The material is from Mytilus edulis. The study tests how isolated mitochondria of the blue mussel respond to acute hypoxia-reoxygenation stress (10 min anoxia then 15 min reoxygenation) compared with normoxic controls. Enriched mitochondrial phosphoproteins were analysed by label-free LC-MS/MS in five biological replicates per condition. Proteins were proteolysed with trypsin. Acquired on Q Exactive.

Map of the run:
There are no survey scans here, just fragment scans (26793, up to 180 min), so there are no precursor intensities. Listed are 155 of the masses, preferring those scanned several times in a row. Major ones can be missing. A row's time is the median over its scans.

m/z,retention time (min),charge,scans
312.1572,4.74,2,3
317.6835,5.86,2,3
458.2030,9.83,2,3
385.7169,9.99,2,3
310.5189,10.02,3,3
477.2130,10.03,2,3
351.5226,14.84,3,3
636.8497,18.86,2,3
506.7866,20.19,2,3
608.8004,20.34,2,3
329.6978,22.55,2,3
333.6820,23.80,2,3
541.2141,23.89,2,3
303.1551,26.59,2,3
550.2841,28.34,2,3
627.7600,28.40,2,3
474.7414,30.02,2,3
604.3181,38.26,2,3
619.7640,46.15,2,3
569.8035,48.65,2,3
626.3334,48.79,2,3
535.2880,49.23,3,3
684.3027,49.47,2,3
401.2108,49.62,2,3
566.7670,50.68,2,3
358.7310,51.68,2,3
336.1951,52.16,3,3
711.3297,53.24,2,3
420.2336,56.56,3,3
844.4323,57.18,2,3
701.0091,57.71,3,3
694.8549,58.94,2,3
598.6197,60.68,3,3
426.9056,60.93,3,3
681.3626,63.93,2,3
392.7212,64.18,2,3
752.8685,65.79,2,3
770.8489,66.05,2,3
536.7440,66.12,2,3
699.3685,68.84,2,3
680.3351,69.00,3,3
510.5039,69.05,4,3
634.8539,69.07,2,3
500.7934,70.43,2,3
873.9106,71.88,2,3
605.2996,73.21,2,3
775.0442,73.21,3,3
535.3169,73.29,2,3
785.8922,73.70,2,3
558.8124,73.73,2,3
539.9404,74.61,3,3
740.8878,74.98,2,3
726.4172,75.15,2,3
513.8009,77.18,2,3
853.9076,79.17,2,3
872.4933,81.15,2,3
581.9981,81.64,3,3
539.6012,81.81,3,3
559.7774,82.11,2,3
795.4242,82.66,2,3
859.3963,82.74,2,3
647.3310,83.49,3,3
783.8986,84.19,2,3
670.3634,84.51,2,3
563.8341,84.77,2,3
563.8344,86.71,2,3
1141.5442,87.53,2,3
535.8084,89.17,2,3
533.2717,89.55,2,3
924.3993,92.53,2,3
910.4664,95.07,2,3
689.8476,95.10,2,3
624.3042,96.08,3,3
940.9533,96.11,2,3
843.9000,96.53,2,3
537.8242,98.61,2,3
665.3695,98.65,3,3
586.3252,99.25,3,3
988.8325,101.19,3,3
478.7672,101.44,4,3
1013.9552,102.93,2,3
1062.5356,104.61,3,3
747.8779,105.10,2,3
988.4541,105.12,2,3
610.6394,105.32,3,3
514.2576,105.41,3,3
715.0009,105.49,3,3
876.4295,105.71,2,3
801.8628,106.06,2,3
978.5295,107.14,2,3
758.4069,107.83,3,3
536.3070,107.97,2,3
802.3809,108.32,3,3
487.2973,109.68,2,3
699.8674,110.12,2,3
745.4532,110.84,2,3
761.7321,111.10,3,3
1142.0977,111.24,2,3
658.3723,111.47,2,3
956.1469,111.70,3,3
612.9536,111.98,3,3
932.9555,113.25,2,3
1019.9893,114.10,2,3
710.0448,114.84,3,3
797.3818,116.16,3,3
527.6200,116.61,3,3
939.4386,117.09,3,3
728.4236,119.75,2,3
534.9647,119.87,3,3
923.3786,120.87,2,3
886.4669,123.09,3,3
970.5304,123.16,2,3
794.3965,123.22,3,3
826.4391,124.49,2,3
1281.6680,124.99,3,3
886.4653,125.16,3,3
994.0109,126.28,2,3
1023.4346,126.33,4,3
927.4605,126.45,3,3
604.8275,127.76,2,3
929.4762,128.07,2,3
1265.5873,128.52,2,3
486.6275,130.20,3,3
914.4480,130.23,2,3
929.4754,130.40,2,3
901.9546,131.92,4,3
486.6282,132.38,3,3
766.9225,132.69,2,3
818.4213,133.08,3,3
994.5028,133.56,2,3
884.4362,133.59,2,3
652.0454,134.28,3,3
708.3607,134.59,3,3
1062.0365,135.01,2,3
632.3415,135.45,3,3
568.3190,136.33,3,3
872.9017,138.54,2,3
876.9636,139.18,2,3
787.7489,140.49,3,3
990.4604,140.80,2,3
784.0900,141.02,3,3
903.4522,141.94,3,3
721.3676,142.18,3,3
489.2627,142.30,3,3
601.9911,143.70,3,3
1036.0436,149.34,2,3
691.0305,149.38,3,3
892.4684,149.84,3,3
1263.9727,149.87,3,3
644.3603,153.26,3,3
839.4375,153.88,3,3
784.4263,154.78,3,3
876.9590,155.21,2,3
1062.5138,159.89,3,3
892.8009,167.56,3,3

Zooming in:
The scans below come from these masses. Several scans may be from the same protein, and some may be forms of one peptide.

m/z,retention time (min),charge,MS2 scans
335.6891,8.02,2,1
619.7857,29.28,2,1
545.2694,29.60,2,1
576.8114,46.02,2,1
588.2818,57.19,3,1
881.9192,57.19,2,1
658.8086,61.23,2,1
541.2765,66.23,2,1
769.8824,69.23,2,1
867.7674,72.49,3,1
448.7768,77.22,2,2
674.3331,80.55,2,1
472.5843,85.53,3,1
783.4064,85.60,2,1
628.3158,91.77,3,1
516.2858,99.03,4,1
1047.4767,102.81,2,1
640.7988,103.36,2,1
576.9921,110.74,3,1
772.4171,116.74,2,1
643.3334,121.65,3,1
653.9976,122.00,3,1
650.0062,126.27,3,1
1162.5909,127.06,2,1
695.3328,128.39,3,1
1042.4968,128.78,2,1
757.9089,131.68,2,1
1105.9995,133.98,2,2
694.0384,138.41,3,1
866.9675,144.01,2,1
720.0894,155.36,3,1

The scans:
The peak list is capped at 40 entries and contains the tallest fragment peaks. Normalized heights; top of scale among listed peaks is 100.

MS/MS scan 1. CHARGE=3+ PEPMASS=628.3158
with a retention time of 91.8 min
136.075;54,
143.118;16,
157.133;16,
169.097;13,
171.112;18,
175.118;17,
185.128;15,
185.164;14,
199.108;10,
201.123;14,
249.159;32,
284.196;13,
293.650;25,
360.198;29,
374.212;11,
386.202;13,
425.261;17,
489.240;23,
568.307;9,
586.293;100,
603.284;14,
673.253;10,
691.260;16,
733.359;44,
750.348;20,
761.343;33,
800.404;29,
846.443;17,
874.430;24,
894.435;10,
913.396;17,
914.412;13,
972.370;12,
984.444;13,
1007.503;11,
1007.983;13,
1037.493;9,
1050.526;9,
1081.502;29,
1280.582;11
Ranked matches:
#1 YLPTKDDGFIFPEGAGR (confidence 99%)
Peak labels:
136.075;54 (immonium Y),
143.118;16 (?),
157.133;16 (?),
169.097;13 (?),
171.112;18 (internal PT-CO),
175.118;17 (y(1)),
185.128;15 (?),
185.164;14 (?),
199.108;10 (internal PT),
201.123;14 (?),
249.159;32 (a(2)),
284.196;13 (?),
293.650;25 (y(6) 2+),
360.198;29 (y(4)),
374.212;11 (?),
386.202;13 (?),
425.261;17 (?),
489.240;23 (y(5)),
568.307;9 (?),
586.293;100 (y(6)),
603.284;14 (?),
673.253;10 (?),
691.260;16 (?),
733.359;44 (y(7)),
750.348;20 (?),
761.343;33 (?),
800.404;29 (?),
846.443;17 (y(8)),
874.430;24 (?),
894.435;10 (?),
913.396;17 (?),
914.412;13 (?),
972.370;12 (?),
984.444;13 (?),
1007.503;11 (?),
1007.983;13 (?),
1037.493;9 (b(9)),
1050.526;9 (y(10)),
1081.502;29 (?),
1280.582;11 (y(12))

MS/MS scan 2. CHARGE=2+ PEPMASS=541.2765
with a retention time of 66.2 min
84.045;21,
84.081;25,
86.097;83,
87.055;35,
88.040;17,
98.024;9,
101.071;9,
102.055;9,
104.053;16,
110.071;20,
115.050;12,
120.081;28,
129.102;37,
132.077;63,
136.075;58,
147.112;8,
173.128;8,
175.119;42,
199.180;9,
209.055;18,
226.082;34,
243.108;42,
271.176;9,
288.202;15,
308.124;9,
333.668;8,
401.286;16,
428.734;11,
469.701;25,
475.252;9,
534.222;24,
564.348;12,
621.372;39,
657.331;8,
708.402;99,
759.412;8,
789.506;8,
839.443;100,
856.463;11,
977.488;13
Ranked matches:
#1 NQMSGYLLR (confidence 99%)
Peak labels:
84.045;21 (immonium Q-NH3),
84.081;25 (?),
86.097;83 (immonium L/I),
87.055;35 (a(1)),
88.040;17 (?),
98.024;9 (?),
101.071;9 (immonium Q),
102.055;9 (?),
104.053;16 (immonium M),
110.071;20 (?),
115.050;12 (?),
120.081;28 (?),
129.102;37 (?),
132.077;63 (?),
136.075;58 (immonium Y),
147.112;8 (?),
173.128;8 (?),
175.119;42 (y(1)),
199.180;9 (?),
209.055;18 (?),
226.082;34 (b(2)-NH3),
243.108;42 (b(2)),
271.176;9 (y(2)-NH3),
288.202;15 (y(2)),
308.124;9 (internal SGY),
333.668;8 (?),
401.286;16 (y(3)),
428.734;11 (?),
469.701;25 (?),
475.252;9 (y(8)-H2O 2+),
534.222;24 (?),
564.348;12 (y(4)),
621.372;39 (y(5)),
657.331;8 (?),
708.402;99 (y(6)),
759.412;8 (?),
789.506;8 (?),
839.443;100 (y(7)),
856.463;11 (?),
977.488;13 (?)

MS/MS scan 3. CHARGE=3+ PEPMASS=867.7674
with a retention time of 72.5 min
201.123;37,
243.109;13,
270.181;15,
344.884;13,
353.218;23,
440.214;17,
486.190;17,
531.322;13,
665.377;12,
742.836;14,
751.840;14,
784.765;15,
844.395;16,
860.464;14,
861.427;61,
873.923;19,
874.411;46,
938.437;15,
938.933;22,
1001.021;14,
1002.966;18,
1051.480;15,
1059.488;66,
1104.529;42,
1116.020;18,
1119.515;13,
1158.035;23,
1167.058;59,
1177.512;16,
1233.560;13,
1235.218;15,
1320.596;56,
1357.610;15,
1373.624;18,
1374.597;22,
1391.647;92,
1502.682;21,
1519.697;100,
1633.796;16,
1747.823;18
Ranked matches:
#1 AVVTLNQENIQASENESNELRDK (confidence 99%)
Peak labels:
201.123;37 (internal VT),
243.109;13 (internal NQ),
270.181;15 (b(3)),
344.884;13 (?),
353.218;23 (b(4)-H2O),
440.214;17 (?),
486.190;17 (internal NQEN),
531.322;13 (y(4)),
665.377;12 (?),
742.836;14 (?),
751.840;14 (y(13)-NH3 2+),
784.765;15 (?),
844.395;16 (?),
860.464;14 (?),
861.427;61 (y(7)),
873.923;19 (y(15) 2+),
874.411;46 (?),
938.437;15 (y(16) 2+),
938.933;22 (y(16) 2+ iso1),
1001.021;14 (?),
1002.966;18 (?),
1051.480;15 (?),
1059.488;66 (y(18) 2+),
1104.529;42 (y(9)),
1116.020;18 (y(19) 2+),
1119.515;13 (?),
1158.035;23 (y(20)-NH3 2+),
1167.058;59 (?),
1177.512;16 (?),
1233.560;13 (y(10)),
1235.218;15 (?),
1320.596;56 (y(11)),
1357.610;15 (?),
1373.624;18 (y(12)-H2O),
1374.597;22 (y(12)-NH3),
1391.647;92 (y(12)),
1502.682;21 (y(13)-NH3),
1519.697;100 (y(13)),
1633.796;16 (?),
1747.823;18 (?)

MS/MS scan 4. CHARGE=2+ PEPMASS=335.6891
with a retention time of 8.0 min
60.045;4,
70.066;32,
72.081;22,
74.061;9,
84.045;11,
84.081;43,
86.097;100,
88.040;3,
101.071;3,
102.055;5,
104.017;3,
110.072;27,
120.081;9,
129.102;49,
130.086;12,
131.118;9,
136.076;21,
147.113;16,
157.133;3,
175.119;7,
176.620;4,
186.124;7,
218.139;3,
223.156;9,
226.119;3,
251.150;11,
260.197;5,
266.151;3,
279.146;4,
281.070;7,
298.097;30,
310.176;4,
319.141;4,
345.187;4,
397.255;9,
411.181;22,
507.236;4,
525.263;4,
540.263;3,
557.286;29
Ranked matches: none found

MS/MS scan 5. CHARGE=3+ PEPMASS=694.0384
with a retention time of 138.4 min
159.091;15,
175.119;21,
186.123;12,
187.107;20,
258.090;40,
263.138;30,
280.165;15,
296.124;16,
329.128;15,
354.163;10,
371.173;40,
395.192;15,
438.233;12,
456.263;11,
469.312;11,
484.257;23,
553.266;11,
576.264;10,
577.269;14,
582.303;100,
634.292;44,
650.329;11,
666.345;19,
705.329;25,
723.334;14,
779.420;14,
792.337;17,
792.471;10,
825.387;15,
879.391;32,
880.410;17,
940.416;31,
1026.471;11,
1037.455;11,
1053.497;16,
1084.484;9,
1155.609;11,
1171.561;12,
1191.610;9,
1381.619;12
Ranked matches:
#1 QELANIEKFDIILDSFGK (confidence 60%)
#2 other (confidence 40%)
Peak labels:
159.091;15 (?),
175.119;21 (?),
186.123;12 (y(2)-H2O),
187.107;20 (y(2)-NH3),
258.090;40 (?),
263.138;30 (?),
280.165;15 (?),
296.124;16 (?),
329.128;15 (?),
354.163;10 (b(3)-NH3),
371.173;40 (?),
395.192;15 (?),
438.233;12 (y(4)),
456.263;11 (?),
469.312;11 (?),
484.257;23 (?),
553.266;11 (y(5)),
576.264;10 (?),
577.269;14 (?),
582.303;100 (?),
634.292;44 (?),
650.329;11 (?),
666.345;19 (y(6)),
705.329;25 (?),
723.334;14 (?),
779.420;14 (y(7)),
792.337;17 (?),
792.471;10 (?),
825.387;15 (?),
879.391;32 (?),
880.410;17 (?),
940.416;31 (?),
1026.471;11 (?),
1037.455;11 (?),
1053.497;16 (?),
1084.484;9 (?),
1155.609;11 (?),
1171.561;12 (b(10)-NH3),
1191.610;9 (?),
1381.619;12 (?)

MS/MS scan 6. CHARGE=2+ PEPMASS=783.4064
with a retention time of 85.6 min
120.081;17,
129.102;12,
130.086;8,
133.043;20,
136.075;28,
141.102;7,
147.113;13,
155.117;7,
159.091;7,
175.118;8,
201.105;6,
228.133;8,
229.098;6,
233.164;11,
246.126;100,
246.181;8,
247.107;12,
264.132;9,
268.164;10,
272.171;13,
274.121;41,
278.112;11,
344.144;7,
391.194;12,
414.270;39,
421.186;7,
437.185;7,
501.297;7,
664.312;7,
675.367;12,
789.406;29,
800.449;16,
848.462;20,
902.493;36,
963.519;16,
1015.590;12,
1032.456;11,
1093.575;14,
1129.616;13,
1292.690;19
Ranked matches:
#1 C(cam)IYNLLNSSSPAVK (confidence 99%)
Peak labels:
120.081;17 (?),
129.102;12 (y(1)-H2O),
130.086;8 (y(1)-NH3),
133.043;20 (a(1)),
136.075;28 (immonium Y),
141.102;7 (?),
147.113;13 (y(1)),
155.117;7 (?),
159.091;7 (?),
175.118;8 (?),
201.105;6 (?),
228.133;8 (internal NL),
229.098;6 (?),
233.164;11 (?),
246.126;100 (a(2)),
246.181;8 (y(2)),
247.107;12 (?),
264.132;9 (?),
268.164;10 (internal PAV),
272.171;13 (?),
274.121;41 (b(2)),
278.112;11 (internal YN),
344.144;7 (?),
391.194;12 (internal IYN),
414.270;39 (y(4)),
421.186;7 (?),
437.185;7 (b(3)),
501.297;7 (y(5)),
664.312;7 (b(5)),
675.367;12 (y(7)),
789.406;29 (y(8)),
800.449;16 (?),
848.462;20 (?),
902.493;36 (y(9)),
963.519;16 (?),
1015.590;12 (?),
1032.456;11 (?),
1093.575;14 (?),
1129.616;13 (y(11)),
1292.690;19 (y(12))

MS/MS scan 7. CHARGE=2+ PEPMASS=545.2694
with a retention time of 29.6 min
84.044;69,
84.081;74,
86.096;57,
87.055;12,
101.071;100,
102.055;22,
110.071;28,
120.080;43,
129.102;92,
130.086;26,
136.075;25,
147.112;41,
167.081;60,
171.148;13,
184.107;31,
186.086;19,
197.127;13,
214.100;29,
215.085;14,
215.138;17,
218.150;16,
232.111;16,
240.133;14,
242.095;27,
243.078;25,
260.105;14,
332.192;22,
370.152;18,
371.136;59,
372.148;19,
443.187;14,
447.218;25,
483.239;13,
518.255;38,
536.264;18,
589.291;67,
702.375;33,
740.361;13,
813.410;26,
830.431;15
Ranked matches:
#1 QMQLAADNAK (confidence 99%)
Peak labels:
84.044;69 (immonium Q-NH3),
84.081;74 (immonium K-NH3),
86.096;57 (immonium L/I),
87.055;12 (immonium N),
101.071;100 (a(1)),
102.055;22 (?),
110.071;28 (?),
120.080;43 (?),
129.102;92 (y(1)-H2O),
130.086;26 (y(1)-NH3),
136.075;25 (?),
147.112;41 (y(1)),
167.081;60 (?),
171.148;13 (?),
184.107;31 (?),
186.086;19 (internal NA),
197.127;13 (?),
214.100;29 (?),
215.085;14 (?),
215.138;17 (?),
218.150;16 (y(2)),
232.111;16 (a(2)),
240.133;14 (?),
242.095;27 (b(2)-H2O),
243.078;25 (b(2)-NH3),
260.105;14 (b(2)),
332.192;22 (y(3)),
370.152;18 (b(3)-H2O),
371.136;59 (b(3)-NH3),
372.148;19 (internal AADN),
443.187;14 (?),
447.218;25 (y(4)),
483.239;13 (b(4)-H2O),
518.255;38 (y(5)),
536.264;18 (precursor-H2O 2+),
589.291;67 (y(6)),
702.375;33 (y(7)),
740.361;13 (?),
813.410;26 (y(8)-NH3),
830.431;15 (y(8))

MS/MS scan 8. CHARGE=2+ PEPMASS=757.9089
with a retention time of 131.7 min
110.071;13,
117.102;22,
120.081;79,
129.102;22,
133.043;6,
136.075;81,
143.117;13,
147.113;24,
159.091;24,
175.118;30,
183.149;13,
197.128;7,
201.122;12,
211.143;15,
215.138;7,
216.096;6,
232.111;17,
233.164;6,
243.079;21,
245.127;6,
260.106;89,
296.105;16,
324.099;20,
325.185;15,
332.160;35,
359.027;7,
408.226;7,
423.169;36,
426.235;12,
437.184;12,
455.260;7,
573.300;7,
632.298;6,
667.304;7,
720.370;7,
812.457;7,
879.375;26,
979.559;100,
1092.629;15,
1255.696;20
Ranked matches:
#1 VC(cam)YLPLNTFFLK (confidence 75%)
#2 other (confidence 25%)
Peak labels:
110.071;13 (?),
117.102;22 (?),
120.081;79 (immonium F),
129.102;22 (y(1)-H2O),
133.043;6 (immonium C(cam)),
136.075;81 (immonium Y),
143.117;13 (?),
147.113;24 (y(1)),
159.091;24 (?),
175.118;30 (?),
183.149;13 (internal LP-CO),
197.128;7 (?),
201.122;12 (?),
211.143;15 (internal LP),
215.138;7 (?),
216.096;6 (internal NT),
232.111;17 (a(2)),
233.164;6 (?),
243.079;21 (?),
245.127;6 (?),
260.106;89 (b(2)),
296.105;16 (internal C(cam)Y-CO),
324.099;20 (internal C(cam)Y),
325.185;15 (internal PLN),
332.160;35 (?),
359.027;7 (?),
408.226;7 (internal FFL),
423.169;36 (b(3)),
426.235;12 (internal PLNT),
437.184;12 (internal C(cam)YL),
455.260;7 (?),
573.300;7 (internal PLNTF),
632.298;6 (?),
667.304;7 (?),
720.370;7 (internal PLNTFF),
812.457;7 (?),
879.375;26 (?),
979.559;100 (y(8)),
1092.629;15 (?),
1255.696;20 (y(10))

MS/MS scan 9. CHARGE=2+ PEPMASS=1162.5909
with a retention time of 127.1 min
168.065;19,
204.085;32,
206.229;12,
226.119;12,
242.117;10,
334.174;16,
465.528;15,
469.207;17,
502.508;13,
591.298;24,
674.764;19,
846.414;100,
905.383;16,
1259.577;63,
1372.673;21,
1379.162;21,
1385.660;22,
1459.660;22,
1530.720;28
Ranked matches:
#1 YVAAYLLASLGGNANPSASDLEK (confidence 90%)
Peak labels:
168.065;19 (?),
204.085;32 (?),
206.229;12 (?),
226.119;12 (?),
242.117;10 (?),
334.174;16 (b(3)),
465.528;15 (?),
469.207;17 (?),
502.508;13 (?),
591.298;24 (y(5)),
674.764;19 (?),
846.414;100 (y(8)),
905.383;16 (?),
1259.577;63 (y(13)),
1372.673;21 (y(14)),
1379.162;21 (?),
1385.660;22 (?),
1459.660;22 (?),
1530.720;28 (y(16))

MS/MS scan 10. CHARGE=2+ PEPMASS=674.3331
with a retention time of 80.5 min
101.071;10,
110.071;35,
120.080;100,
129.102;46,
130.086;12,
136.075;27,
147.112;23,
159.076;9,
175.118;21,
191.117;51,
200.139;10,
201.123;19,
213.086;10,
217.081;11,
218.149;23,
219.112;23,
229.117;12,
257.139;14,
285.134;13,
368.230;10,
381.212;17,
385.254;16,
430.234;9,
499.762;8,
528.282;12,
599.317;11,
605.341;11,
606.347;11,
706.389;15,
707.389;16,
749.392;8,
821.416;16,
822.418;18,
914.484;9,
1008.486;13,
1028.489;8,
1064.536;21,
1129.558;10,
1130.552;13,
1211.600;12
Ranked matches:
#1 AFTDSQVAFYAK (confidence 99%)
Peak labels:
101.071;10 (immonium Q),
110.071;35 (?),
120.080;100 (immonium F),
129.102;46 (y(1)-H2O),
130.086;12 (y(1)-NH3),
136.075;27 (immonium Y),
147.112;23 (y(1)),
159.076;9 (?),
175.118;21 (?),
191.117;51 (a(2)),
200.139;10 (y(2)-H2O),
201.123;19 (y(2)-NH3),
213.086;10 (?),
217.081;11 (internal TD),
218.149;23 (y(2)),
219.112;23 (b(2)),
229.117;12 (?),
257.139;14 (?),
285.134;13 (?),
368.230;10 (?),
381.212;17 (y(3)),
385.254;16 (?),
430.234;9 (?),
499.762;8 (?),
528.282;12 (y(4)),
599.317;11 (y(5)),
605.341;11 (?),
606.347;11 (?),
706.389;15 (?),
707.389;16 (?),
749.392;8 (?),
821.416;16 (?),
822.418;18 (?),
914.484;9 (?),
1008.486;13 (?),
1028.489;8 (?),
1064.536;21 (?),
1129.558;10 (y(10)),
1130.552;13 (y(10) iso1),
1211.600;12 (?)

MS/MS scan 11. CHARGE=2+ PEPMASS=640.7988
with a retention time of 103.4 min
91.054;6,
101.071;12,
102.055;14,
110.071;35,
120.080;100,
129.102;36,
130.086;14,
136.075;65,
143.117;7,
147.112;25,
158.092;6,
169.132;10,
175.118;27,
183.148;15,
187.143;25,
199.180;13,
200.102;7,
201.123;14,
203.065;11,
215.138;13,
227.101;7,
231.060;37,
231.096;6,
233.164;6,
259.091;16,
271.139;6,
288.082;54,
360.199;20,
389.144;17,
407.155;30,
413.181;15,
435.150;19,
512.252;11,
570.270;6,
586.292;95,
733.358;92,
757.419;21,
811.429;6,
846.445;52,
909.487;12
Compared with scan 1, the neutral mass is about 602.34 Da lighter. Shared peaks include that scan's y(1), y(4), y(6), y(7) and y(8). Shifted by that mass: that scan's b(9) to 435.15 (b(4) here).
Ranked matches:
#1 DDGFIFPEGAGR (confidence 99%)
Peak labels:
91.054;6 (?),
101.071;12 (?),
102.055;14 (immonium E),
110.071;35 (?),
120.080;100 (immonium F),
129.102;36 (?),
130.086;14 (?),
136.075;65 (?),
143.117;7 (?),
147.112;25 (?),
158.092;6 (y(1)-NH3),
169.132;10 (?),
175.118;27 (y(1)),
183.148;15 (?),
187.143;25 (?),
199.180;13 (?),
200.102;7 (?),
201.123;14 (?),
203.065;11 (a(2)),
215.138;13 (?),
227.101;7 (internal PE),
231.060;37 (b(2)),
231.096;6 (?),
233.164;6 (?),
259.091;16 (?),
271.139;6 (?),
288.082;54 (b(3)),
360.199;20 (y(4)),
389.144;17 (?),
407.155;30 (a(4)),
413.181;15 (?),
435.150;19 (b(4)),
512.252;11 (?),
570.270;6 (?),
586.292;95 (y(6)),
733.358;92 (y(7)),
757.419;21 (?),
811.429;6 (?),
846.445;52 (y(8)),
909.487;12 (?)

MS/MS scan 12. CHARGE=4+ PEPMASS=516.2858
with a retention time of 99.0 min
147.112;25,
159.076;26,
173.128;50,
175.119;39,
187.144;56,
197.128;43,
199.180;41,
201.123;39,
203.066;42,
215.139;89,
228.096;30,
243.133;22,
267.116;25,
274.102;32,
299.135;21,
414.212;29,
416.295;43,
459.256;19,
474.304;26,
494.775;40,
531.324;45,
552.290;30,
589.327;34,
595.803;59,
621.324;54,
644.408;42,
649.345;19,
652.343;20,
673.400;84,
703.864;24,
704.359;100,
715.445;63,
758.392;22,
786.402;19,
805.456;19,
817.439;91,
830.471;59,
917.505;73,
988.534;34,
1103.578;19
Ranked matches:
#1 ILSASALPMLGHLHPEFTK (confidence 60%)
#2 other (confidence 40%)
Peak labels:
147.112;25 (y(1)),
159.076;26 (?),
173.128;50 (?),
175.119;39 (?),
187.144;56 (?),
197.128;43 (?),
199.180;41 (a(2)),
201.123;39 (?),
203.066;42 (?),
215.139;89 (?),
228.096;30 (?),
243.133;22 (?),
267.116;25 (?),
274.102;32 (?),
299.135;21 (?),
414.212;29 (?),
416.295;43 (?),
459.256;19 (?),
474.304;26 (?),
494.775;40 (?),
531.324;45 (?),
552.290;30 (?),
589.327;34 (?),
595.803;59 (?),
621.324;54 (y(5)),
644.408;42 (?),
649.345;19 (?),
652.343;20 (?),
673.400;84 (?),
703.864;24 (y(12) 2+),
704.359;100 (?),
715.445;63 (?),
758.392;22 (y(6)),
786.402;19 (?),
805.456;19 (?),
817.439;91 (?),
830.471;59 (?),
917.505;73 (?),
988.534;34 (?),
1103.578;19 (?)

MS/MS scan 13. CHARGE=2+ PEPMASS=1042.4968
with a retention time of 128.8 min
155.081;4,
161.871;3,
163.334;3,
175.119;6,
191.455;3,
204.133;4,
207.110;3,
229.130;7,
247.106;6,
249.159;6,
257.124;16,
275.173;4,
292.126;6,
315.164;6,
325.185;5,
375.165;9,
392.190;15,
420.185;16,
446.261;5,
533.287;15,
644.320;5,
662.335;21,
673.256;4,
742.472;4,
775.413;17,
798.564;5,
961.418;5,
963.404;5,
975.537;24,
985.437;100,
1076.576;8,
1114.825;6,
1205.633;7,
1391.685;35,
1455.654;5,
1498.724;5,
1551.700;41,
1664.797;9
Ranked matches:
#1 GAGAYIC(cam)GEETSLIESLEGK (confidence 99%)
Peak labels:
155.081;4 (?),
161.871;3 (?),
163.334;3 (?),
175.119;6 (?),
191.455;3 (?),
204.133;4 (y(2)),
207.110;3 (?),
229.130;7 (a(4)),
247.106;6 (?),
249.159;6 (?),
257.124;16 (b(4)),
275.173;4 (?),
292.126;6 (internal GAY),
315.164;6 (y(3)-H2O),
325.185;5 (?),
375.165;9 (?),
392.190;15 (a(5)),
420.185;16 (b(5)),
446.261;5 (y(4)),
533.287;15 (y(5)),
644.320;5 (y(6)-H2O),
662.335;21 (y(6)),
673.256;4 (?),
742.472;4 (?),
775.413;17 (y(7)),
798.564;5 (?),
961.418;5 (?),
963.404;5 (?),
975.537;24 (y(9)),
985.437;100 (?),
1076.576;8 (y(10)),
1114.825;6 (?),
1205.633;7 (y(11)),
1391.685;35 (y(13)),
1455.654;5 (?),
1498.724;5 (?),
1551.700;41 (b(15)),
1664.797;9 (y(15))

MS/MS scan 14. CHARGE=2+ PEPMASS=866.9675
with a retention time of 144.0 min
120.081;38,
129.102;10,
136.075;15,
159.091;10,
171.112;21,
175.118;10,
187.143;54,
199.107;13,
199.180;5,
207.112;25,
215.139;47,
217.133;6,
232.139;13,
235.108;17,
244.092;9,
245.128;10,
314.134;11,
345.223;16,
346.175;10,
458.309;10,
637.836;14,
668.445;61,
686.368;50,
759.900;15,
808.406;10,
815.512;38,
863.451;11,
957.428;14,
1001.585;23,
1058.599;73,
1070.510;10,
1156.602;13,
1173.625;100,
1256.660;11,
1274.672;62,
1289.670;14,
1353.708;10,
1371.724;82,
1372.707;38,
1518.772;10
Ranked matches:
#1 TIFPTN(deam)GGEFPLILGR (confidence 99%)
Peak labels:
120.081;38 (immonium F),
129.102;10 (?),
136.075;15 (?),
159.091;10 (?),
171.112;21 (internal LG),
175.118;10 (y(1)),
187.143;54 (a(2)),
199.107;13 (internal PT),
199.180;5 (?),
207.112;25 (?),
215.139;47 (b(2)),
217.133;6 (internal FP-CO),
232.139;13 (y(2)),
235.108;17 (?),
244.092;9 (internal GGE),
245.128;10 (internal FP),
314.134;11 (internal PTN(deam)),
345.223;16 (y(3)),
346.175;10 (internal FPT),
458.309;10 (y(4)),
637.836;14 (y(12) 2+),
668.445;61 (y(6)),
686.368;50 (y(13) 2+),
759.900;15 (y(14) 2+),
808.406;10 (?),
815.512;38 (y(7)),
863.451;11 (?),
957.428;14 (?),
1001.585;23 (y(9)),
1058.599;73 (y(10)),
1070.510;10 (?),
1156.602;13 (y(11)-NH3),
1173.625;100 (y(11)),
1256.660;11 (y(12)-H2O),
1274.672;62 (y(12)),
1289.670;14 (?),
1353.708;10 (y(13)-H2O),
1371.724;82 (y(13)),
1372.707;38 (?),
1518.772;10 (?)

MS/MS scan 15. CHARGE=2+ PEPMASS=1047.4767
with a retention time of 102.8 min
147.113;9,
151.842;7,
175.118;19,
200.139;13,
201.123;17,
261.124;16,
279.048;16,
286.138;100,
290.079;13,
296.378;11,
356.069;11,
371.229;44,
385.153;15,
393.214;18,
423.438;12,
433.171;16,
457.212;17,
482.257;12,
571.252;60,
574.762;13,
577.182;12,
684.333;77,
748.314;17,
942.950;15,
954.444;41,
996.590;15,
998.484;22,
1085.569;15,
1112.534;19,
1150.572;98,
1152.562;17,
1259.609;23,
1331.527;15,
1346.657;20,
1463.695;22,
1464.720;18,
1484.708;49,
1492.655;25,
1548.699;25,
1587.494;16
Ranked matches:
#1 IGDIM(ox)SDSFNTNVLNM(ox)YK (confidence 99%)
Peak labels:
147.113;9 (y(1)),
151.842;7 (?),
175.118;19 (?),
200.139;13 (?),
201.123;17 (?),
261.124;16 (?),
279.048;16 (?),
286.138;100 (b(3)),
290.079;13 (?),
296.378;11 (?),
356.069;11 (?),
371.229;44 (?),
385.153;15 (?),
393.214;18 (y(3)-CH4SO),
423.438;12 (?),
433.171;16 (internal GDIM(ox)),
457.212;17 (y(3)),
482.257;12 (b(5)-CH4SO),
571.252;60 (y(4)),
574.762;13 (?),
577.182;12 (?),
684.333;77 (y(5)),
748.314;17 (b(7)),
942.950;15 (?),
954.444;41 (?),
996.590;15 (?),
998.484;22 (y(8)),
1085.569;15 (?),
1112.534;19 (y(9)),
1150.572;98 (?),
1152.562;17 (?),
1259.609;23 (y(10)),
1331.527;15 (?),
1346.657;20 (y(11)),
1463.695;22 (?),
1464.720;18 (?),
1484.708;49 (?),
1492.655;25 (?),
1548.699;25 (y(13)),
1587.494;16 (?)

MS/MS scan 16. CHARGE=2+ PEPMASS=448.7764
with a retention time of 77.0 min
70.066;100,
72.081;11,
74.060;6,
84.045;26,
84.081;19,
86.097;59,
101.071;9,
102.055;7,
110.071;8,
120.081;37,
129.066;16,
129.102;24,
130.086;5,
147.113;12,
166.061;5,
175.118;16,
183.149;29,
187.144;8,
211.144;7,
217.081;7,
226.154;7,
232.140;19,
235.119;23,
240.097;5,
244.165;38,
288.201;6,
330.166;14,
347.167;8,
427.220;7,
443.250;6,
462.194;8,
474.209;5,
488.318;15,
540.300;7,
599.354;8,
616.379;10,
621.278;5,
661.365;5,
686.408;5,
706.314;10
Ranked matches:
#1 TDLLPLPK (confidence 95%)
Peak labels:
70.066;100 (immonium P),
72.081;11 (?),
74.060;6 (a(1)),
84.045;26 (?),
84.081;19 (immonium K-NH3),
86.097;59 (immonium L/I),
101.071;9 (?),
102.055;7 (?),
110.071;8 (?),
120.081;37 (?),
129.066;16 (?),
129.102;24 (y(1)-H2O),
130.086;5 (y(1)-NH3),
147.113;12 (y(1)),
166.061;5 (?),
175.118;16 (?),
183.149;29 (internal LP-CO),
187.144;8 (?),
211.144;7 (internal LP),
217.081;7 (b(2)),
226.154;7 (y(2)-H2O),
232.140;19 (?),
235.119;23 (?),
240.097;5 (?),
244.165;38 (y(2)),
288.201;6 (?),
330.166;14 (b(3)),
347.167;8 (?),
427.220;7 (?),
443.250;6 (b(4)),
462.194;8 (?),
474.209;5 (?),
488.318;15 (?),
540.300;7 (b(5)),
599.354;8 (?),
616.379;10 (?),
621.278;5 (?),
661.365;5 (?),
686.408;5 (?),
706.314;10 (?)

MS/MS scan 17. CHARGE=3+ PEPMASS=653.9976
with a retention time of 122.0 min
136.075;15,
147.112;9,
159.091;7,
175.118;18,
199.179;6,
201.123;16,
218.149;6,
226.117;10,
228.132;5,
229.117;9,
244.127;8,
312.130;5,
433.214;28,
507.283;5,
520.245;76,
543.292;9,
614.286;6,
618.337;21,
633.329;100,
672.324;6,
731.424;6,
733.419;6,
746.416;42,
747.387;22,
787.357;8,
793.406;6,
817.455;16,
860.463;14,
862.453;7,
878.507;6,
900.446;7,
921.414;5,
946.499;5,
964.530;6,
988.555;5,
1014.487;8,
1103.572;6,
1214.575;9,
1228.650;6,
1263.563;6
Ranked matches:
#1 DKWIEDLNEAIISSGNR (confidence 99%)
Peak labels:
136.075;15 (?),
147.112;9 (?),
159.091;7 (immonium W),
175.118;18 (y(1)),
199.179;6 (?),
201.123;16 (internal IS),
218.149;6 (?),
226.117;10 (b(2)-H2O),
228.132;5 (internal LN),
229.117;9 (internal DL),
244.127;8 (b(2)),
312.130;5 (?),
433.214;28 (y(4)),
507.283;5 (?),
520.245;76 (y(5)),
543.292;9 (b(4)),
614.286;6 (?),
618.337;21 (?),
633.329;100 (y(6)),
672.324;6 (b(5)),
731.424;6 (?),
733.419;6 (?),
746.416;42 (y(7)),
747.387;22 (?),
787.357;8 (b(6)),
793.406;6 (?),
817.455;16 (y(8)),
860.463;14 (?),
862.453;7 (?),
878.507;6 (?),
900.446;7 (b(7)),
921.414;5 (?),
946.499;5 (y(9)),
964.530;6 (?),
988.555;5 (?),
1014.487;8 (b(8)),
1103.572;6 (?),
1214.575;9 (b(10)),
1228.650;6 (?),
1263.563;6 (?)

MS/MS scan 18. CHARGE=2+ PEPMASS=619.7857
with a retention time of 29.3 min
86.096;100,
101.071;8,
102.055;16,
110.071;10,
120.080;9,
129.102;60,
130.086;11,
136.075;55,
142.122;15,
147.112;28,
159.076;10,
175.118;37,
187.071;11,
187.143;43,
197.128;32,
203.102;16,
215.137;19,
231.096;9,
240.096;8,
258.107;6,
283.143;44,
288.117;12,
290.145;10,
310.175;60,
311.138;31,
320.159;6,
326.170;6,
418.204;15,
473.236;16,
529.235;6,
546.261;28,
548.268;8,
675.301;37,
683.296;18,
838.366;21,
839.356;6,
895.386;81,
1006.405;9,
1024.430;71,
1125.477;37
Ranked matches:
#1 ITEGYEQQDR (confidence 99%)
Peak labels:
86.096;100 (immonium L/I),
101.071;8 (immonium Q),
102.055;16 (immonium E),
110.071;10 (?),
120.080;9 (?),
129.102;60 (?),
130.086;11 (?),
136.075;55 (immonium Y),
142.122;15 (?),
147.112;28 (?),
159.076;10 (internal EG-CO),
175.118;37 (y(1)),
187.071;11 (internal EG),
187.143;43 (a(2)),
197.128;32 (b(2)-H2O),
203.102;16 (internal TE-CO),
215.137;19 (b(2)),
231.096;9 (internal TE),
240.096;8 (internal EQ-H2O),
258.107;6 (internal EQ),
283.143;44 (?),
288.117;12 (internal TEG),
290.145;10 (y(2)),
310.175;60 (?),
311.138;31 (?),
320.159;6 (?),
326.170;6 (b(3)-H2O),
418.204;15 (y(3)),
473.236;16 (?),
529.235;6 (y(4)-NH3),
546.261;28 (y(4)),
548.268;8 (?),
675.301;37 (y(5)),
683.296;18 (?),
838.366;21 (y(6)),
839.356;6 (?),
895.386;81 (y(7)),
1006.405;9 (?),
1024.430;71 (y(8)),
1125.477;37 (y(9))

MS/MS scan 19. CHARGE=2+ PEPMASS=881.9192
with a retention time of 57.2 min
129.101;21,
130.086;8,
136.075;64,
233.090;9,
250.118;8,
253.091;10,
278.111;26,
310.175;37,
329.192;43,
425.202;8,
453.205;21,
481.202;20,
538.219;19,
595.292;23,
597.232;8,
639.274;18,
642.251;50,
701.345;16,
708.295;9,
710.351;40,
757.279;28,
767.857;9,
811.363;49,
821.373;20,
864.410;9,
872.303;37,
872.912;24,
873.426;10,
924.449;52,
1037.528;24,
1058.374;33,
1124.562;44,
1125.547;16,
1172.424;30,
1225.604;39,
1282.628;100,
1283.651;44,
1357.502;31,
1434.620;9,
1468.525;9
Ranked matches:
#1 DIDHGTSILSEHEGPR (confidence 99%)
Peak labels:
129.101;21 (?),
130.086;8 (?),
136.075;64 (?),
233.090;9 (?),
250.118;8 (?),
253.091;10 (internal DH),
278.111;26 (?),
310.175;37 (?),
329.192;43 (y(3)),
425.202;8 (?),
453.205;21 (a(4)),
481.202;20 (b(4)),
538.219;19 (b(5)),
595.292;23 (y(5)),
597.232;8 (?),
639.274;18 (b(6)),
642.251;50 (?),
701.345;16 (y(13)-H2O 2+),
708.295;9 (b(7)-H2O),
710.351;40 (y(13) 2+),
757.279;28 (?),
767.857;9 (y(14) 2+),
811.363;49 (y(7)),
821.373;20 (b(8)-H2O),
864.410;9 (?),
872.303;37 (?),
872.912;24 (precursor-H2O 2+),
873.426;10 (?),
924.449;52 (y(8)),
1037.528;24 (y(9)),
1058.374;33 (?),
1124.562;44 (y(10)),
1125.547;16 (?),
1172.424;30 (?),
1225.604;39 (y(11)),
1282.628;100 (y(12)),
1283.651;44 (?),
1357.502;31 (?),
1434.620;9 (b(13)),
1468.525;9 (?)

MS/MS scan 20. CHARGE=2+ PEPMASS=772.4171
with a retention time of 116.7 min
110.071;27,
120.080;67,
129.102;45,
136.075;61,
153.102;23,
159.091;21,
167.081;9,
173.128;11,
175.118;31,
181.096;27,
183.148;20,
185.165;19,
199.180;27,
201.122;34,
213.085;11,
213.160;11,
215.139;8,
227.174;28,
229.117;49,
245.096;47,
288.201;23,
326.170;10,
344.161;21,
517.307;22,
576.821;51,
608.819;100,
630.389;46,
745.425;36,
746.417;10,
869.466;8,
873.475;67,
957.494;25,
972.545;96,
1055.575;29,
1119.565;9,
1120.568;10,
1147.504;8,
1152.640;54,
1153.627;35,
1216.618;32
Ranked matches:
#1 IDVPM(ox)VQDLASLAR (confidence 90%)
Peak labels:
110.071;27 (?),
120.080;67 (?),
129.102;45 (?),
136.075;61 (?),
153.102;23 (?),
159.091;21 (?),
167.081;9 (?),
173.128;11 (?),
175.118;31 (y(1)),
181.096;27 (?),
183.148;20 (?),
185.165;19 (?),
199.180;27 (?),
201.122;34 (a(2)),
213.085;11 (?),
213.160;11 (?),
215.139;8 (?),
227.174;28 (?),
229.117;49 (b(2)),
245.096;47 (internal PM(ox)),
288.201;23 (?),
326.170;10 (?),
344.161;21 (internal VPM(ox)),
517.307;22 (y(5)),
576.821;51 (y(11)-CH4SO 2+),
608.819;100 (y(11) 2+),
630.389;46 (y(6)),
745.425;36 (y(7)),
746.417;10 (?),
869.466;8 (?),
873.475;67 (y(8)),
957.494;25 (?),
972.545;96 (y(9)),
1055.575;29 (y(10)-CH4SO),
1119.565;9 (y(10)),
1120.568;10 (y(10) iso1),
1147.504;8 (?),
1152.640;54 (?),
1153.627;35 (?),
1216.618;32 (y(11))

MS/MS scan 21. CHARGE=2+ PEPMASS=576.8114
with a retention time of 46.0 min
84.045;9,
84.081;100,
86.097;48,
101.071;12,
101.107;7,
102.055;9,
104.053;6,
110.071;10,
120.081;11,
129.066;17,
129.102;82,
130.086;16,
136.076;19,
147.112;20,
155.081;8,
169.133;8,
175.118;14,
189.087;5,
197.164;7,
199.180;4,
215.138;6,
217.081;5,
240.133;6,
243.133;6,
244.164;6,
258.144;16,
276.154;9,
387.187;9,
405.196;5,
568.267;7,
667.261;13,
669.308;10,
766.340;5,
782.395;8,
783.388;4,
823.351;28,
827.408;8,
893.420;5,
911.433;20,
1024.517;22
Ranked matches:
#1 KPVGASFGFGGK as its M+1 isotope (confidence 60%)
#2 KESNMRFLK (confidence 20%)
#3 other (confidence 20%)
Another sequence also explains some of the peaks.
Peak labels, assuming the first:
84.045;9 (?),
84.081;100 (immonium K-NH3),
86.097;48 (?),
101.071;12 (?),
101.107;7 (a(1)),
102.055;9 (?),
104.053;6 (?),
110.071;10 (?),
120.081;11 (immonium F),
129.066;17 (?),
129.102;82 (y(1)-H2O),
130.086;16 (y(1)-NH3),
136.076;19 (?),
147.112;20 (y(1)),
155.081;8 (?),
169.133;8 (?),
175.118;14 (?),
189.087;5 (?),
197.164;7 (?),
199.180;4 (?),
215.138;6 (?),
217.081;5 (?),
240.133;6 (?),
243.133;6 (?),
244.164;6 (?),
258.144;16 (?),
276.154;9 (?),
387.187;9 (?),
405.196;5 (y(9)-H2O 2+),
568.267;7 (?),
667.261;13 (?),
669.308;10 (?),
766.340;5 (?),
782.395;8 (?),
783.388;4 (?),
823.351;28 (?),
827.408;8 (y(9)),
893.420;5 (?),
911.433;20 (?),
1024.517;22 (?)

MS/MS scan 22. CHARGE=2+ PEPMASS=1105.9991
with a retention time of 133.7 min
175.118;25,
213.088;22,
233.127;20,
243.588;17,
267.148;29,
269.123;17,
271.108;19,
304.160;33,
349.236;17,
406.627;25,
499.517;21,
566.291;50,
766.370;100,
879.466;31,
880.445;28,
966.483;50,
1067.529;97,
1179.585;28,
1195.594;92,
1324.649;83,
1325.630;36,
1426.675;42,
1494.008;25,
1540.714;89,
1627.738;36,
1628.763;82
Ranked matches: unassigned

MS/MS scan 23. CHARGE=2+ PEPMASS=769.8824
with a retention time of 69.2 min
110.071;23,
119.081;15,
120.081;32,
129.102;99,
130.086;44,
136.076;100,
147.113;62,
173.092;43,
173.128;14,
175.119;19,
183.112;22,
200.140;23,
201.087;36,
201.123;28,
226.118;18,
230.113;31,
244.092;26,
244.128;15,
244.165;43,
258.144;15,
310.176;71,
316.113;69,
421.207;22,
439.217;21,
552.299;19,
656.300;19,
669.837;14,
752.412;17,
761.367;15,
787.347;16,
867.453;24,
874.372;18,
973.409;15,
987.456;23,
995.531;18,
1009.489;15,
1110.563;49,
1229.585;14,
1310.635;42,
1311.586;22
Ranked matches:
#1 AEDIDKDSIIEYK (confidence 99%)
Peak labels:
110.071;23 (?),
119.081;15 (?),
120.081;32 (?),
129.102;99 (y(1)-H2O),
130.086;44 (y(1)-NH3),
136.076;100 (immonium Y),
147.113;62 (y(1)),
173.092;43 (a(2)),
173.128;14 (internal SI-CO),
175.119;19 (?),
183.112;22 (internal SI-H2O),
200.140;23 (?),
201.087;36 (b(2)),
201.123;28 (internal SI),
226.118;18 (?),
230.113;31 (?),
244.092;26 (?),
244.128;15 (internal DK),
244.165;43 (?),
258.144;15 (?),
310.176;71 (y(2)),
316.113;69 (b(3)),
421.207;22 (y(3)-H2O),
439.217;21 (y(3)),
552.299;19 (y(4)),
656.300;19 (?),
669.837;14 (y(11) 2+),
752.412;17 (y(6)),
761.367;15 (precursor-NH3 2+),
787.347;16 (b(7)),
867.453;24 (y(7)),
874.372;18 (b(8)),
973.409;15 (?),
987.456;23 (b(9)),
995.531;18 (y(8)),
1009.489;15 (?),
1110.563;49 (y(9)),
1229.585;14 (b(11)),
1310.635;42 (?),
1311.586;22 (?)

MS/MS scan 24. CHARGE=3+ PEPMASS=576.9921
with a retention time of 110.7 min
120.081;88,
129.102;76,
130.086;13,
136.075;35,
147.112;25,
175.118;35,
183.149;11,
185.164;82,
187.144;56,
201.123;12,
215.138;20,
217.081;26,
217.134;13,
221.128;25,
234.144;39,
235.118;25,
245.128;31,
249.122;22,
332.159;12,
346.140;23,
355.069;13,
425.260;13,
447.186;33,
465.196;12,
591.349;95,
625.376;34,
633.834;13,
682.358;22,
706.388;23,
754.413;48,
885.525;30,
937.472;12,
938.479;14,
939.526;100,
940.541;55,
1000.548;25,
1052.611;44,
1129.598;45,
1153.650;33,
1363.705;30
Ranked matches:
#1 VLDTFTIGKYPFLSK (confidence 99%)
Peak labels:
120.081;88 (immonium F),
129.102;76 (y(1)-H2O),
130.086;13 (y(1)-NH3),
136.075;35 (immonium Y),
147.112;25 (y(1)),
175.118;35 (?),
183.149;11 (?),
185.164;82 (a(2)),
187.144;56 (internal TI-CO),
201.123;12 (internal LS),
215.138;20 (internal TI),
217.081;26 (internal DT),
217.134;13 (internal PF-CO),
221.128;25 (internal TF-CO),
234.144;39 (y(2)),
235.118;25 (?),
245.128;31 (internal PF),
249.122;22 (internal TF),
332.159;12 (?),
346.140;23 (?),
355.069;13 (?),
425.260;13 (?),
447.186;33 (?),
465.196;12 (internal DTFT),
591.349;95 (y(5)),
625.376;34 (?),
633.834;13 (?),
682.358;22 (?),
706.388;23 (?),
754.413;48 (y(6)),
885.525;30 (?),
937.472;12 (?),
938.479;14 (?),
939.526;100 (y(8)),
940.541;55 (?),
1000.548;25 (?),
1052.611;44 (y(9)),
1129.598;45 (?),
1153.650;33 (y(10)),
1363.705;30 (?)

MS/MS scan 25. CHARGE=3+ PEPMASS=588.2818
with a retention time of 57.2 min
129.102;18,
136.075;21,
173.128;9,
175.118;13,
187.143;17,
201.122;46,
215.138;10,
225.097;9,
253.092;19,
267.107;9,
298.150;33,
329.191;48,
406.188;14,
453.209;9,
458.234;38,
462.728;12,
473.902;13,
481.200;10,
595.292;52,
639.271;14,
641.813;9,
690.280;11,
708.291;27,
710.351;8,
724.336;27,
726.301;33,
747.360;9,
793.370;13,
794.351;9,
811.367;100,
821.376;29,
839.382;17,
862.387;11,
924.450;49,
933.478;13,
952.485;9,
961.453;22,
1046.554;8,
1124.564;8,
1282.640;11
The same neutral mass as scan 19, at another charge and at about the same time. Shared peaks include scan 19's b(6), y(3), y(5), y(7), y(8), y(10), y(12) and y(13) 2+.
Ranked matches:
#1 DIDHGTSILSEHEGPR (confidence 99%)
Peak labels:
129.102;18 (?),
136.075;21 (?),
173.128;9 (?),
175.118;13 (y(1)),
187.143;17 (?),
201.122;46 (a(2)),
215.138;10 (?),
225.097;9 (internal DH-CO),
253.092;19 (internal DH),
267.107;9 (internal EH),
298.150;33 (y(5) 2+),
329.191;48 (y(3)),
406.188;14 (y(7) 2+),
453.209;9 (a(4)),
458.234;38 (y(4)),
462.728;12 (y(8) 2+),
473.902;13 (y(13) 3+),
481.200;10 (b(4)),
595.292;52 (y(5)),
639.271;14 (b(6)),
641.813;9 (y(12) 2+),
690.280;11 (?),
708.291;27 (b(7)-H2O),
710.351;8 (y(13) 2+),
724.336;27 (y(6)),
726.301;33 (b(7)),
747.360;9 (?),
793.370;13 (?),
794.351;9 (y(7)-NH3),
811.367;100 (y(7)),
821.376;29 (b(8)-H2O),
839.382;17 (b(8)),
862.387;11 (?),
924.450;49 (y(8)),
933.478;13 (?),
952.485;9 (?),
961.453;22 (?),
1046.554;8 (?),
1124.564;8 (y(10)),
1282.640;11 (y(12))

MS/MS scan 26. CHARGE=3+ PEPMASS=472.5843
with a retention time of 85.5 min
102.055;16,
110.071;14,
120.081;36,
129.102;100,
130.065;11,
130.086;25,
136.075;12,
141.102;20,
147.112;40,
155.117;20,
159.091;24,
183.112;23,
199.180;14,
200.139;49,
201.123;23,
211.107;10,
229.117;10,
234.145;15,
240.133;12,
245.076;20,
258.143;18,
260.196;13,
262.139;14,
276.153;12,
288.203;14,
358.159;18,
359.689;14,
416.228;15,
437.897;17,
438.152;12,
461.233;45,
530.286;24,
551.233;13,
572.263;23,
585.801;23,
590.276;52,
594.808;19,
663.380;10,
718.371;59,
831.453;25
Ranked matches:
#1 NLEDLIKEGQEK (confidence 99%)
Peak labels:
102.055;16 (immonium E),
110.071;14 (?),
120.081;36 (?),
129.102;100 (y(1)-H2O),
130.065;11 (?),
130.086;25 (y(1)-NH3),
136.075;12 (?),
141.102;20 (?),
147.112;40 (y(1)),
155.117;20 (?),
159.091;24 (?),
183.112;23 (?),
199.180;14 (?),
200.139;49 (a(2)),
201.123;23 (internal DL-CO),
211.107;10 (b(2)-NH3),
229.117;10 (internal DL),
234.145;15 (?),
240.133;12 (?),
245.076;20 (internal ED),
258.143;18 (y(2)-H2O),
260.196;13 (?),
262.139;14 (?),
276.153;12 (y(2)),
288.203;14 (?),
358.159;18 (internal LED),
359.689;14 (y(6) 2+),
416.228;15 (y(7) 2+),
437.897;17 (?),
438.152;12 (?),
461.233;45 (y(4)),
530.286;24 (y(9) 2+),
551.233;13 (?),
572.263;23 (y(5)-H2O),
585.801;23 (y(10)-H2O 2+),
590.276;52 (y(5)),
594.808;19 (y(10) 2+),
663.380;10 (?),
718.371;59 (y(6)),
831.453;25 (y(7))

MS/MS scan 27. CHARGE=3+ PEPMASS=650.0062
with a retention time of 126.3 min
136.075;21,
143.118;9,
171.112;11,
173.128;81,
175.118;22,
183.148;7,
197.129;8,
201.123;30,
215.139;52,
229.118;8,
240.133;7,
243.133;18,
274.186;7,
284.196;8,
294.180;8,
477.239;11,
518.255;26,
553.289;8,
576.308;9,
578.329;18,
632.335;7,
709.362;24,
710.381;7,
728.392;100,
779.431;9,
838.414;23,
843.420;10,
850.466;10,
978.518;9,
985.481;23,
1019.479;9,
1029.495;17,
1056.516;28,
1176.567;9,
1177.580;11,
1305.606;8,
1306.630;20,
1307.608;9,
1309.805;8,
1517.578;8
Ranked matches:
#1 TVVDVKEFWDPIDEVR as its M+1 isotope (confidence 90%)
Peak labels:
136.075;21 (?),
143.118;9 (?),
171.112;11 (?),
173.128;81 (a(2)),
175.118;22 (y(1)),
183.148;7 (?),
197.129;8 (?),
201.123;30 (b(2)),
215.139;52 (?),
229.118;8 (internal ID),
240.133;7 (?),
243.133;18 (?),
274.186;7 (y(2)),
284.196;8 (?),
294.180;8 (?),
477.239;11 (?),
518.255;26 (y(4)),
553.289;8 (?),
576.308;9 (?),
578.329;18 (?),
632.335;7 (?),
709.362;24 (?),
710.381;7 (y(6)-H2O),
728.392;100 (y(6)),
779.431;9 (?),
838.414;23 (?),
843.420;10 (y(7)),
850.466;10 (?),
978.518;9 (?),
985.481;23 (?),
1019.479;9 (?),
1029.495;17 (y(8)),
1056.516;28 (?),
1176.567;9 (y(9)),
1177.580;11 (y(9) iso1),
1305.606;8 (y(10)),
1306.630;20 (?),
1307.608;9 (?),
1309.805;8 (?),
1517.578;8 (?)

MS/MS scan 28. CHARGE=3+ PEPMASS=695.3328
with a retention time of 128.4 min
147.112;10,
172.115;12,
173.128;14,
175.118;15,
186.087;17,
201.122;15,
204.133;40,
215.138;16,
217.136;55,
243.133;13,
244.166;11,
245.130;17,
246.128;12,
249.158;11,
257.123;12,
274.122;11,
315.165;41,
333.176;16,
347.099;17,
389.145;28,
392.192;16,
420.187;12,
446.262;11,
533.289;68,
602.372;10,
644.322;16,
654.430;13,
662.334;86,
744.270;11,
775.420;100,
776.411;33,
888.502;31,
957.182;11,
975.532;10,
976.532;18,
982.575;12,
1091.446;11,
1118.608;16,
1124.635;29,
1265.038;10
The same neutral mass as scan 13, at another charge and at about the same time. The peaks in common include that scan's b(4), b(5), y(2), y(4), y(5), y(6), y(7) and y(9).
Ranked matches:
#1 GAGAYIC(cam)GEETSLIESLEGK (confidence 99%)
Peak labels:
147.112;10 (y(1)),
172.115;12 (?),
173.128;14 (internal SL-CO),
175.118;15 (?),
186.087;17 (b(3)),
201.122;15 (internal SL),
204.133;40 (y(2)),
215.138;16 (internal IE-CO),
217.136;55 (?),
243.133;13 (internal IE),
244.166;11 (?),
245.130;17 (?),
246.128;12 (internal IC(cam)-CO),
249.158;11 (?),
257.123;12 (b(4)),
274.122;11 (internal IC(cam)),
315.165;41 (y(3)-H2O),
333.176;16 (y(3)),
347.099;17 (internal C(cam)GE),
389.145;28 (?),
392.192;16 (a(5)),
420.187;12 (b(5)),
446.262;11 (y(4)),
533.289;68 (y(5)),
602.372;10 (?),
644.322;16 (y(6)-H2O),
654.430;13 (?),
662.334;86 (y(6)),
744.270;11 (?),
775.420;100 (y(7)),
776.411;33 (?),
888.502;31 (y(8)),
957.182;11 (?),
975.532;10 (y(9)),
976.532;18 (?),
982.575;12 (?),
1091.446;11 (b(11)-H2O),
1118.608;16 (?),
1124.635;29 (?),
1265.038;10 (?)

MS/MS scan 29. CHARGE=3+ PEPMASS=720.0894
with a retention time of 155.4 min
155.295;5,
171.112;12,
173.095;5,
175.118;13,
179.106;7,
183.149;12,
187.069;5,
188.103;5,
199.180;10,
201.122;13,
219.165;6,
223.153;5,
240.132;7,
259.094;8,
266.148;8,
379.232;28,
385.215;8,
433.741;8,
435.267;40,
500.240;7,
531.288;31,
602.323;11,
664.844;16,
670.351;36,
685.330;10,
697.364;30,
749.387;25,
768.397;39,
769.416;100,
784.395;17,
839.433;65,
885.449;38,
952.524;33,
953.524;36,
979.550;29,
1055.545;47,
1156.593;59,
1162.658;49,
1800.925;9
Ranked matches:
#1 LIPPAIYQVPLLAAFDFLR as its M+1 isotope (confidence 90%)
Peak labels:
155.295;5 (?),
171.112;12 (?),
173.095;5 (?),
175.118;13 (y(1)),
179.106;7 (?),
183.149;12 (?),
187.069;5 (?),
188.103;5 (?),
199.180;10 (a(2)),
201.122;13 (?),
219.165;6 (?),
223.153;5 (?),
240.132;7 (?),
259.094;8 (?),
266.148;8 (internal PPA),
379.232;28 (internal IPPA),
385.215;8 (?),
433.741;8 (?),
435.267;40 (y(3)),
500.240;7 (?),
531.288;31 (?),
602.323;11 (?),
664.844;16 (?),
670.351;36 (internal PPAIYQ),
685.330;10 (?),
697.364;30 (y(5)),
749.387;25 (?),
768.397;39 (y(6)),
769.416;100 (?),
784.395;17 (?),
839.433;65 (y(7)),
885.449;38 (?),
952.524;33 (y(8)),
953.524;36 (y(8) iso1),
979.550;29 (?),
1055.545;47 (?),
1156.593;59 (?),
1162.658;49 (y(10)),
1800.925;9 (?)

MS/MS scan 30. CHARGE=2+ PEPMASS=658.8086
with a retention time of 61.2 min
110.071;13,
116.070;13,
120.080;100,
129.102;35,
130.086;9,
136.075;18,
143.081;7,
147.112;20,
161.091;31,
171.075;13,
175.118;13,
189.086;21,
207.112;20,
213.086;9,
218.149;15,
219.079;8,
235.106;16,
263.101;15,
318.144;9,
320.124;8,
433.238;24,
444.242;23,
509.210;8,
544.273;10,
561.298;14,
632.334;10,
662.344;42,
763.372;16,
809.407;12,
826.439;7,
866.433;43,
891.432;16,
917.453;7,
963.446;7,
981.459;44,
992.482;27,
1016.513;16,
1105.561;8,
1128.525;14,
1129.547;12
Ranked matches:
#1 TSFDGFTQSQAK (confidence 99%)
Peak labels:
110.071;13 (?),
116.070;13 (?),
120.080;100 (immonium F),
129.102;35 (y(1)-H2O),
130.086;9 (y(1)-NH3),
136.075;18 (?),
143.081;7 (?),
147.112;20 (y(1)),
161.091;31 (a(2)),
171.075;13 (b(2)-H2O),
175.118;13 (?),
189.086;21 (b(2)),
207.112;20 (internal SF-CO),
213.086;9 (?),
218.149;15 (y(2)),
219.079;8 (?),
235.106;16 (internal SF),
263.101;15 (internal FD),
318.144;9 (b(3)-H2O),
320.124;8 (internal FDG),
433.238;24 (y(4)),
444.242;23 (?),
509.210;8 (?),
544.273;10 (y(5)-NH3),
561.298;14 (y(5)),
632.334;10 (?),
662.344;42 (y(6)),
763.372;16 (?),
809.407;12 (y(7)),
826.439;7 (?),
866.433;43 (y(8)),
891.432;16 (?),
917.453;7 (?),
963.446;7 (y(9)-H2O),
981.459;44 (y(9)),
992.482;27 (?),
1016.513;16 (?),
1105.561;8 (?),
1128.525;14 (y(10)),
1129.547;12 (?)
Looks chimeric with: DPLTQMAEEKR (2+, m/z 659.33): 175.12 is y(1) | 213.09 is b(2) | 632.33 is y(5) | 763.37 is y(6) | 891.43 is y(7) | 992.48 is y(8) | 1105.56 is y(9)

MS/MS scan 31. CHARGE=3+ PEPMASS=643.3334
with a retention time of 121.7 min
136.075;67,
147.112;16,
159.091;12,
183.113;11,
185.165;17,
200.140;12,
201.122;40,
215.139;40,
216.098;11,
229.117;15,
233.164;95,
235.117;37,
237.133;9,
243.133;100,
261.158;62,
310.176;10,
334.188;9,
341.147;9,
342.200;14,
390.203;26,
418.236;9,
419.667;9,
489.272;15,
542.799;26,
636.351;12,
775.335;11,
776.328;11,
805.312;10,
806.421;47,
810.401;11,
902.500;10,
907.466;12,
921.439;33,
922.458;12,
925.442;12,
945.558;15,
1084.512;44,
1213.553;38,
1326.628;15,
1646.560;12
Ranked matches:
#1 IFIEVLEYDYPHVYK (confidence 99%)
Peak labels:
136.075;67 (immonium Y),
147.112;16 (y(1)),
159.091;12 (?),
183.113;11 (?),
185.165;17 (?),
200.140;12 (?),
201.122;40 (internal EV-CO),
215.139;40 (internal IE-CO),
216.098;11 (?),
229.117;15 (internal EV),
233.164;95 (a(2)),
235.117;37 (internal PH),
237.133;9 (internal HV),
243.133;100 (internal IE),
261.158;62 (b(2)),
310.176;10 (y(2)),
334.188;9 (internal PHV),
341.147;9 (?),
342.200;14 (internal IEV),
390.203;26 (internal FIE),
418.236;9 (?),
419.667;9 (?),
489.272;15 (internal FIEV),
542.799;26 (?),
636.351;12 (?),
775.335;11 (?),
776.328;11 (?),
805.312;10 (?),
806.421;47 (y(6)),
810.401;11 (?),
902.500;10 (?),
907.466;12 (?),
921.439;33 (y(7)),
922.458;12 (?),
925.442;12 (?),
945.558;15 (?),
1084.512;44 (y(8)),
1213.553;38 (y(9)),
1326.628;15 (y(10)),
1646.560;12 (?)

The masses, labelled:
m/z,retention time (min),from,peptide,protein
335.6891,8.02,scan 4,unknown,-
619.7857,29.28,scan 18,ITEGYEQQDR,CARD domain-containing protein (A0A8S3PVS4)
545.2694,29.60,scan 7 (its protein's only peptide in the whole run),QMQLAADNAK,LolA-like domain-containing protein (A0A8S3T7C5) (rests on one peptide)
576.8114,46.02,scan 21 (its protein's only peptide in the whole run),KPVGASFGFGGK as its M+1 isotope (uncertain),"SEC31 (A0A8S3TJB1), if the peptide is right (rests on one peptide)"
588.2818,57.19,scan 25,DIDHGTSILSEHEGPR,FARP2 (A0A8S3SE99)
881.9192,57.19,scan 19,DIDHGTSILSEHEGPR,FARP2 (A0A8S3SE99)
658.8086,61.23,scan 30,TSFDGFTQSQAK,CARD domain-containing protein (A0A8S3PVS4)
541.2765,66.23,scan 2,NQMSGYLLR,FARP2 (A0A8S3SE99)
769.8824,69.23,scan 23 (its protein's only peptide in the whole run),AEDIDKDSIIEYK,CDH23 (A0A8S3SKB3) (rests on one peptide)
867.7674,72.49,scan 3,AVVTLNQENIQASENESNELRDK,CARD domain-containing protein (A0A8S3PVS4)
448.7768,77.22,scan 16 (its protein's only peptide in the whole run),TDLLPLPK,G-protein coupled receptors family 1 profile domain-containing protein (A0A8S3Q7M0) (rests on one peptide)
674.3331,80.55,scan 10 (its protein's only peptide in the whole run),AFTDSQVAFYAK,C1QL (A0A8S3RNI4) (rests on one peptide)
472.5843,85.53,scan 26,NLEDLIKEGQEK,Large ribosomal subunit protein P2 (A0A8S3T991)
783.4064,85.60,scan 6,C(cam)IYNLLNSSSPAVK,Coatomer subunit beta (A0A8S3SQH0)
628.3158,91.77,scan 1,YLPTKDDGFIFPEGAGR,TIM23 (A0A8S3UGZ5)
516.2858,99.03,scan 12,ILSASALPMLGHLHPEFTK (uncertain),"AGXT (A0A8S3SLZ8), if the peptide is right"
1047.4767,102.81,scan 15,IGDIM(ox)SDSFNTNVLNM(ox)YK,FARP2 (A0A8S3SE99)
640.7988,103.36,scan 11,DDGFIFPEGAGR,TIM23 (A0A8S3UGZ5)
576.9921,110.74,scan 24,VLDTFTIGKYPFLSK,Uncharacterized protein (A0A8S3USZ6)
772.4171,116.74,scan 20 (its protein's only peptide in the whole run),IDVPM(ox)VQDLASLAR,Uncharacterized protein (A0A8S3V9R3) (rests on one peptide)
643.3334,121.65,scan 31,IFIEVLEYDYPHVYK,CARD domain-containing protein (A0A8S3PVS4)
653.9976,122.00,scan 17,DKWIEDLNEAIISSGNR,FARP2 (A0A8S3SE99)
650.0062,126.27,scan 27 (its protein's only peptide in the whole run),TVVDVKEFWDPIDEVR as its M+1 isotope,LolA-like domain-containing protein (A0A8S3T7C5) (rests on one peptide)
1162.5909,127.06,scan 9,YVAAYLLASLGGNANPSASDLEK,Large ribosomal subunit protein P2 (A0A8S3T991)
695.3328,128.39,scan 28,GAGAYIC(cam)GEETSLIESLEGK,NDUFV1 (A0A8S3TF75)
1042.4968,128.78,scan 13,GAGAYIC(cam)GEETSLIESLEGK,NDUFV1 (A0A8S3TF75)
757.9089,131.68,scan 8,VC(cam)YLPLNTFFLK (uncertain),"FARP2 (A0A8S3SE99), if the peptide is right"
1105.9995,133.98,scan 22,unknown,-
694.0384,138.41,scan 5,QELANIEKFDIILDSFGK (uncertain),"NAD(P)H oxidoreductase RTN4IP1, mitochondrial (A0A8S3UJP3), if the peptide is right"
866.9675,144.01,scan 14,TIFPTN(deam)GGEFPLILGR,"NAD(P)H oxidoreductase RTN4IP1, mitochondrial (A0A8S3UJP3)"
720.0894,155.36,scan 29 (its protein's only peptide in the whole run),LIPPAIYQVPLLAAFDFLR as its M+1 isotope,LolA-like domain-containing protein (A0A8S3T7C5) (rests on one peptide)

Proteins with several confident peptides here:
- Scans 1 and 11: 2 peptides of TIM23 (MEDL_54988, A0A8S3UGZ5). These scans cover residues 44-60 of its 216 residues.
- Scans 2, 15, 17, 19 and 25: 4 peptides of FARP2 (MEDL_32706, A0A8S3SE99). These scans cover residues 33-48, 160-177, 361-377 and 442-450 of its 555 residues. Scan 8 may belong here too.
- Scans 3, 18, 30 and 31: 4 peptides of CARD domain-containing protein (MEDL_3203, A0A8S3PVS4). These scans cover residues 116-130, 186-208 and 583-604 of its 1058 residues.
- Scans 7, 27 and 29: 3 peptides of LolA-like domain-containing protein (MEDL_39701, A0A8S3T7C5). These scans cover residues 21-36, 459-477 and 651-660 of its 714 residues.
- Scans 9 and 26: 2 peptides of Large ribosomal subunit protein P2 (MEDL_43141, A0A8S3T991). These scans cover residues 360-382 and 407-418 of its 469 residues.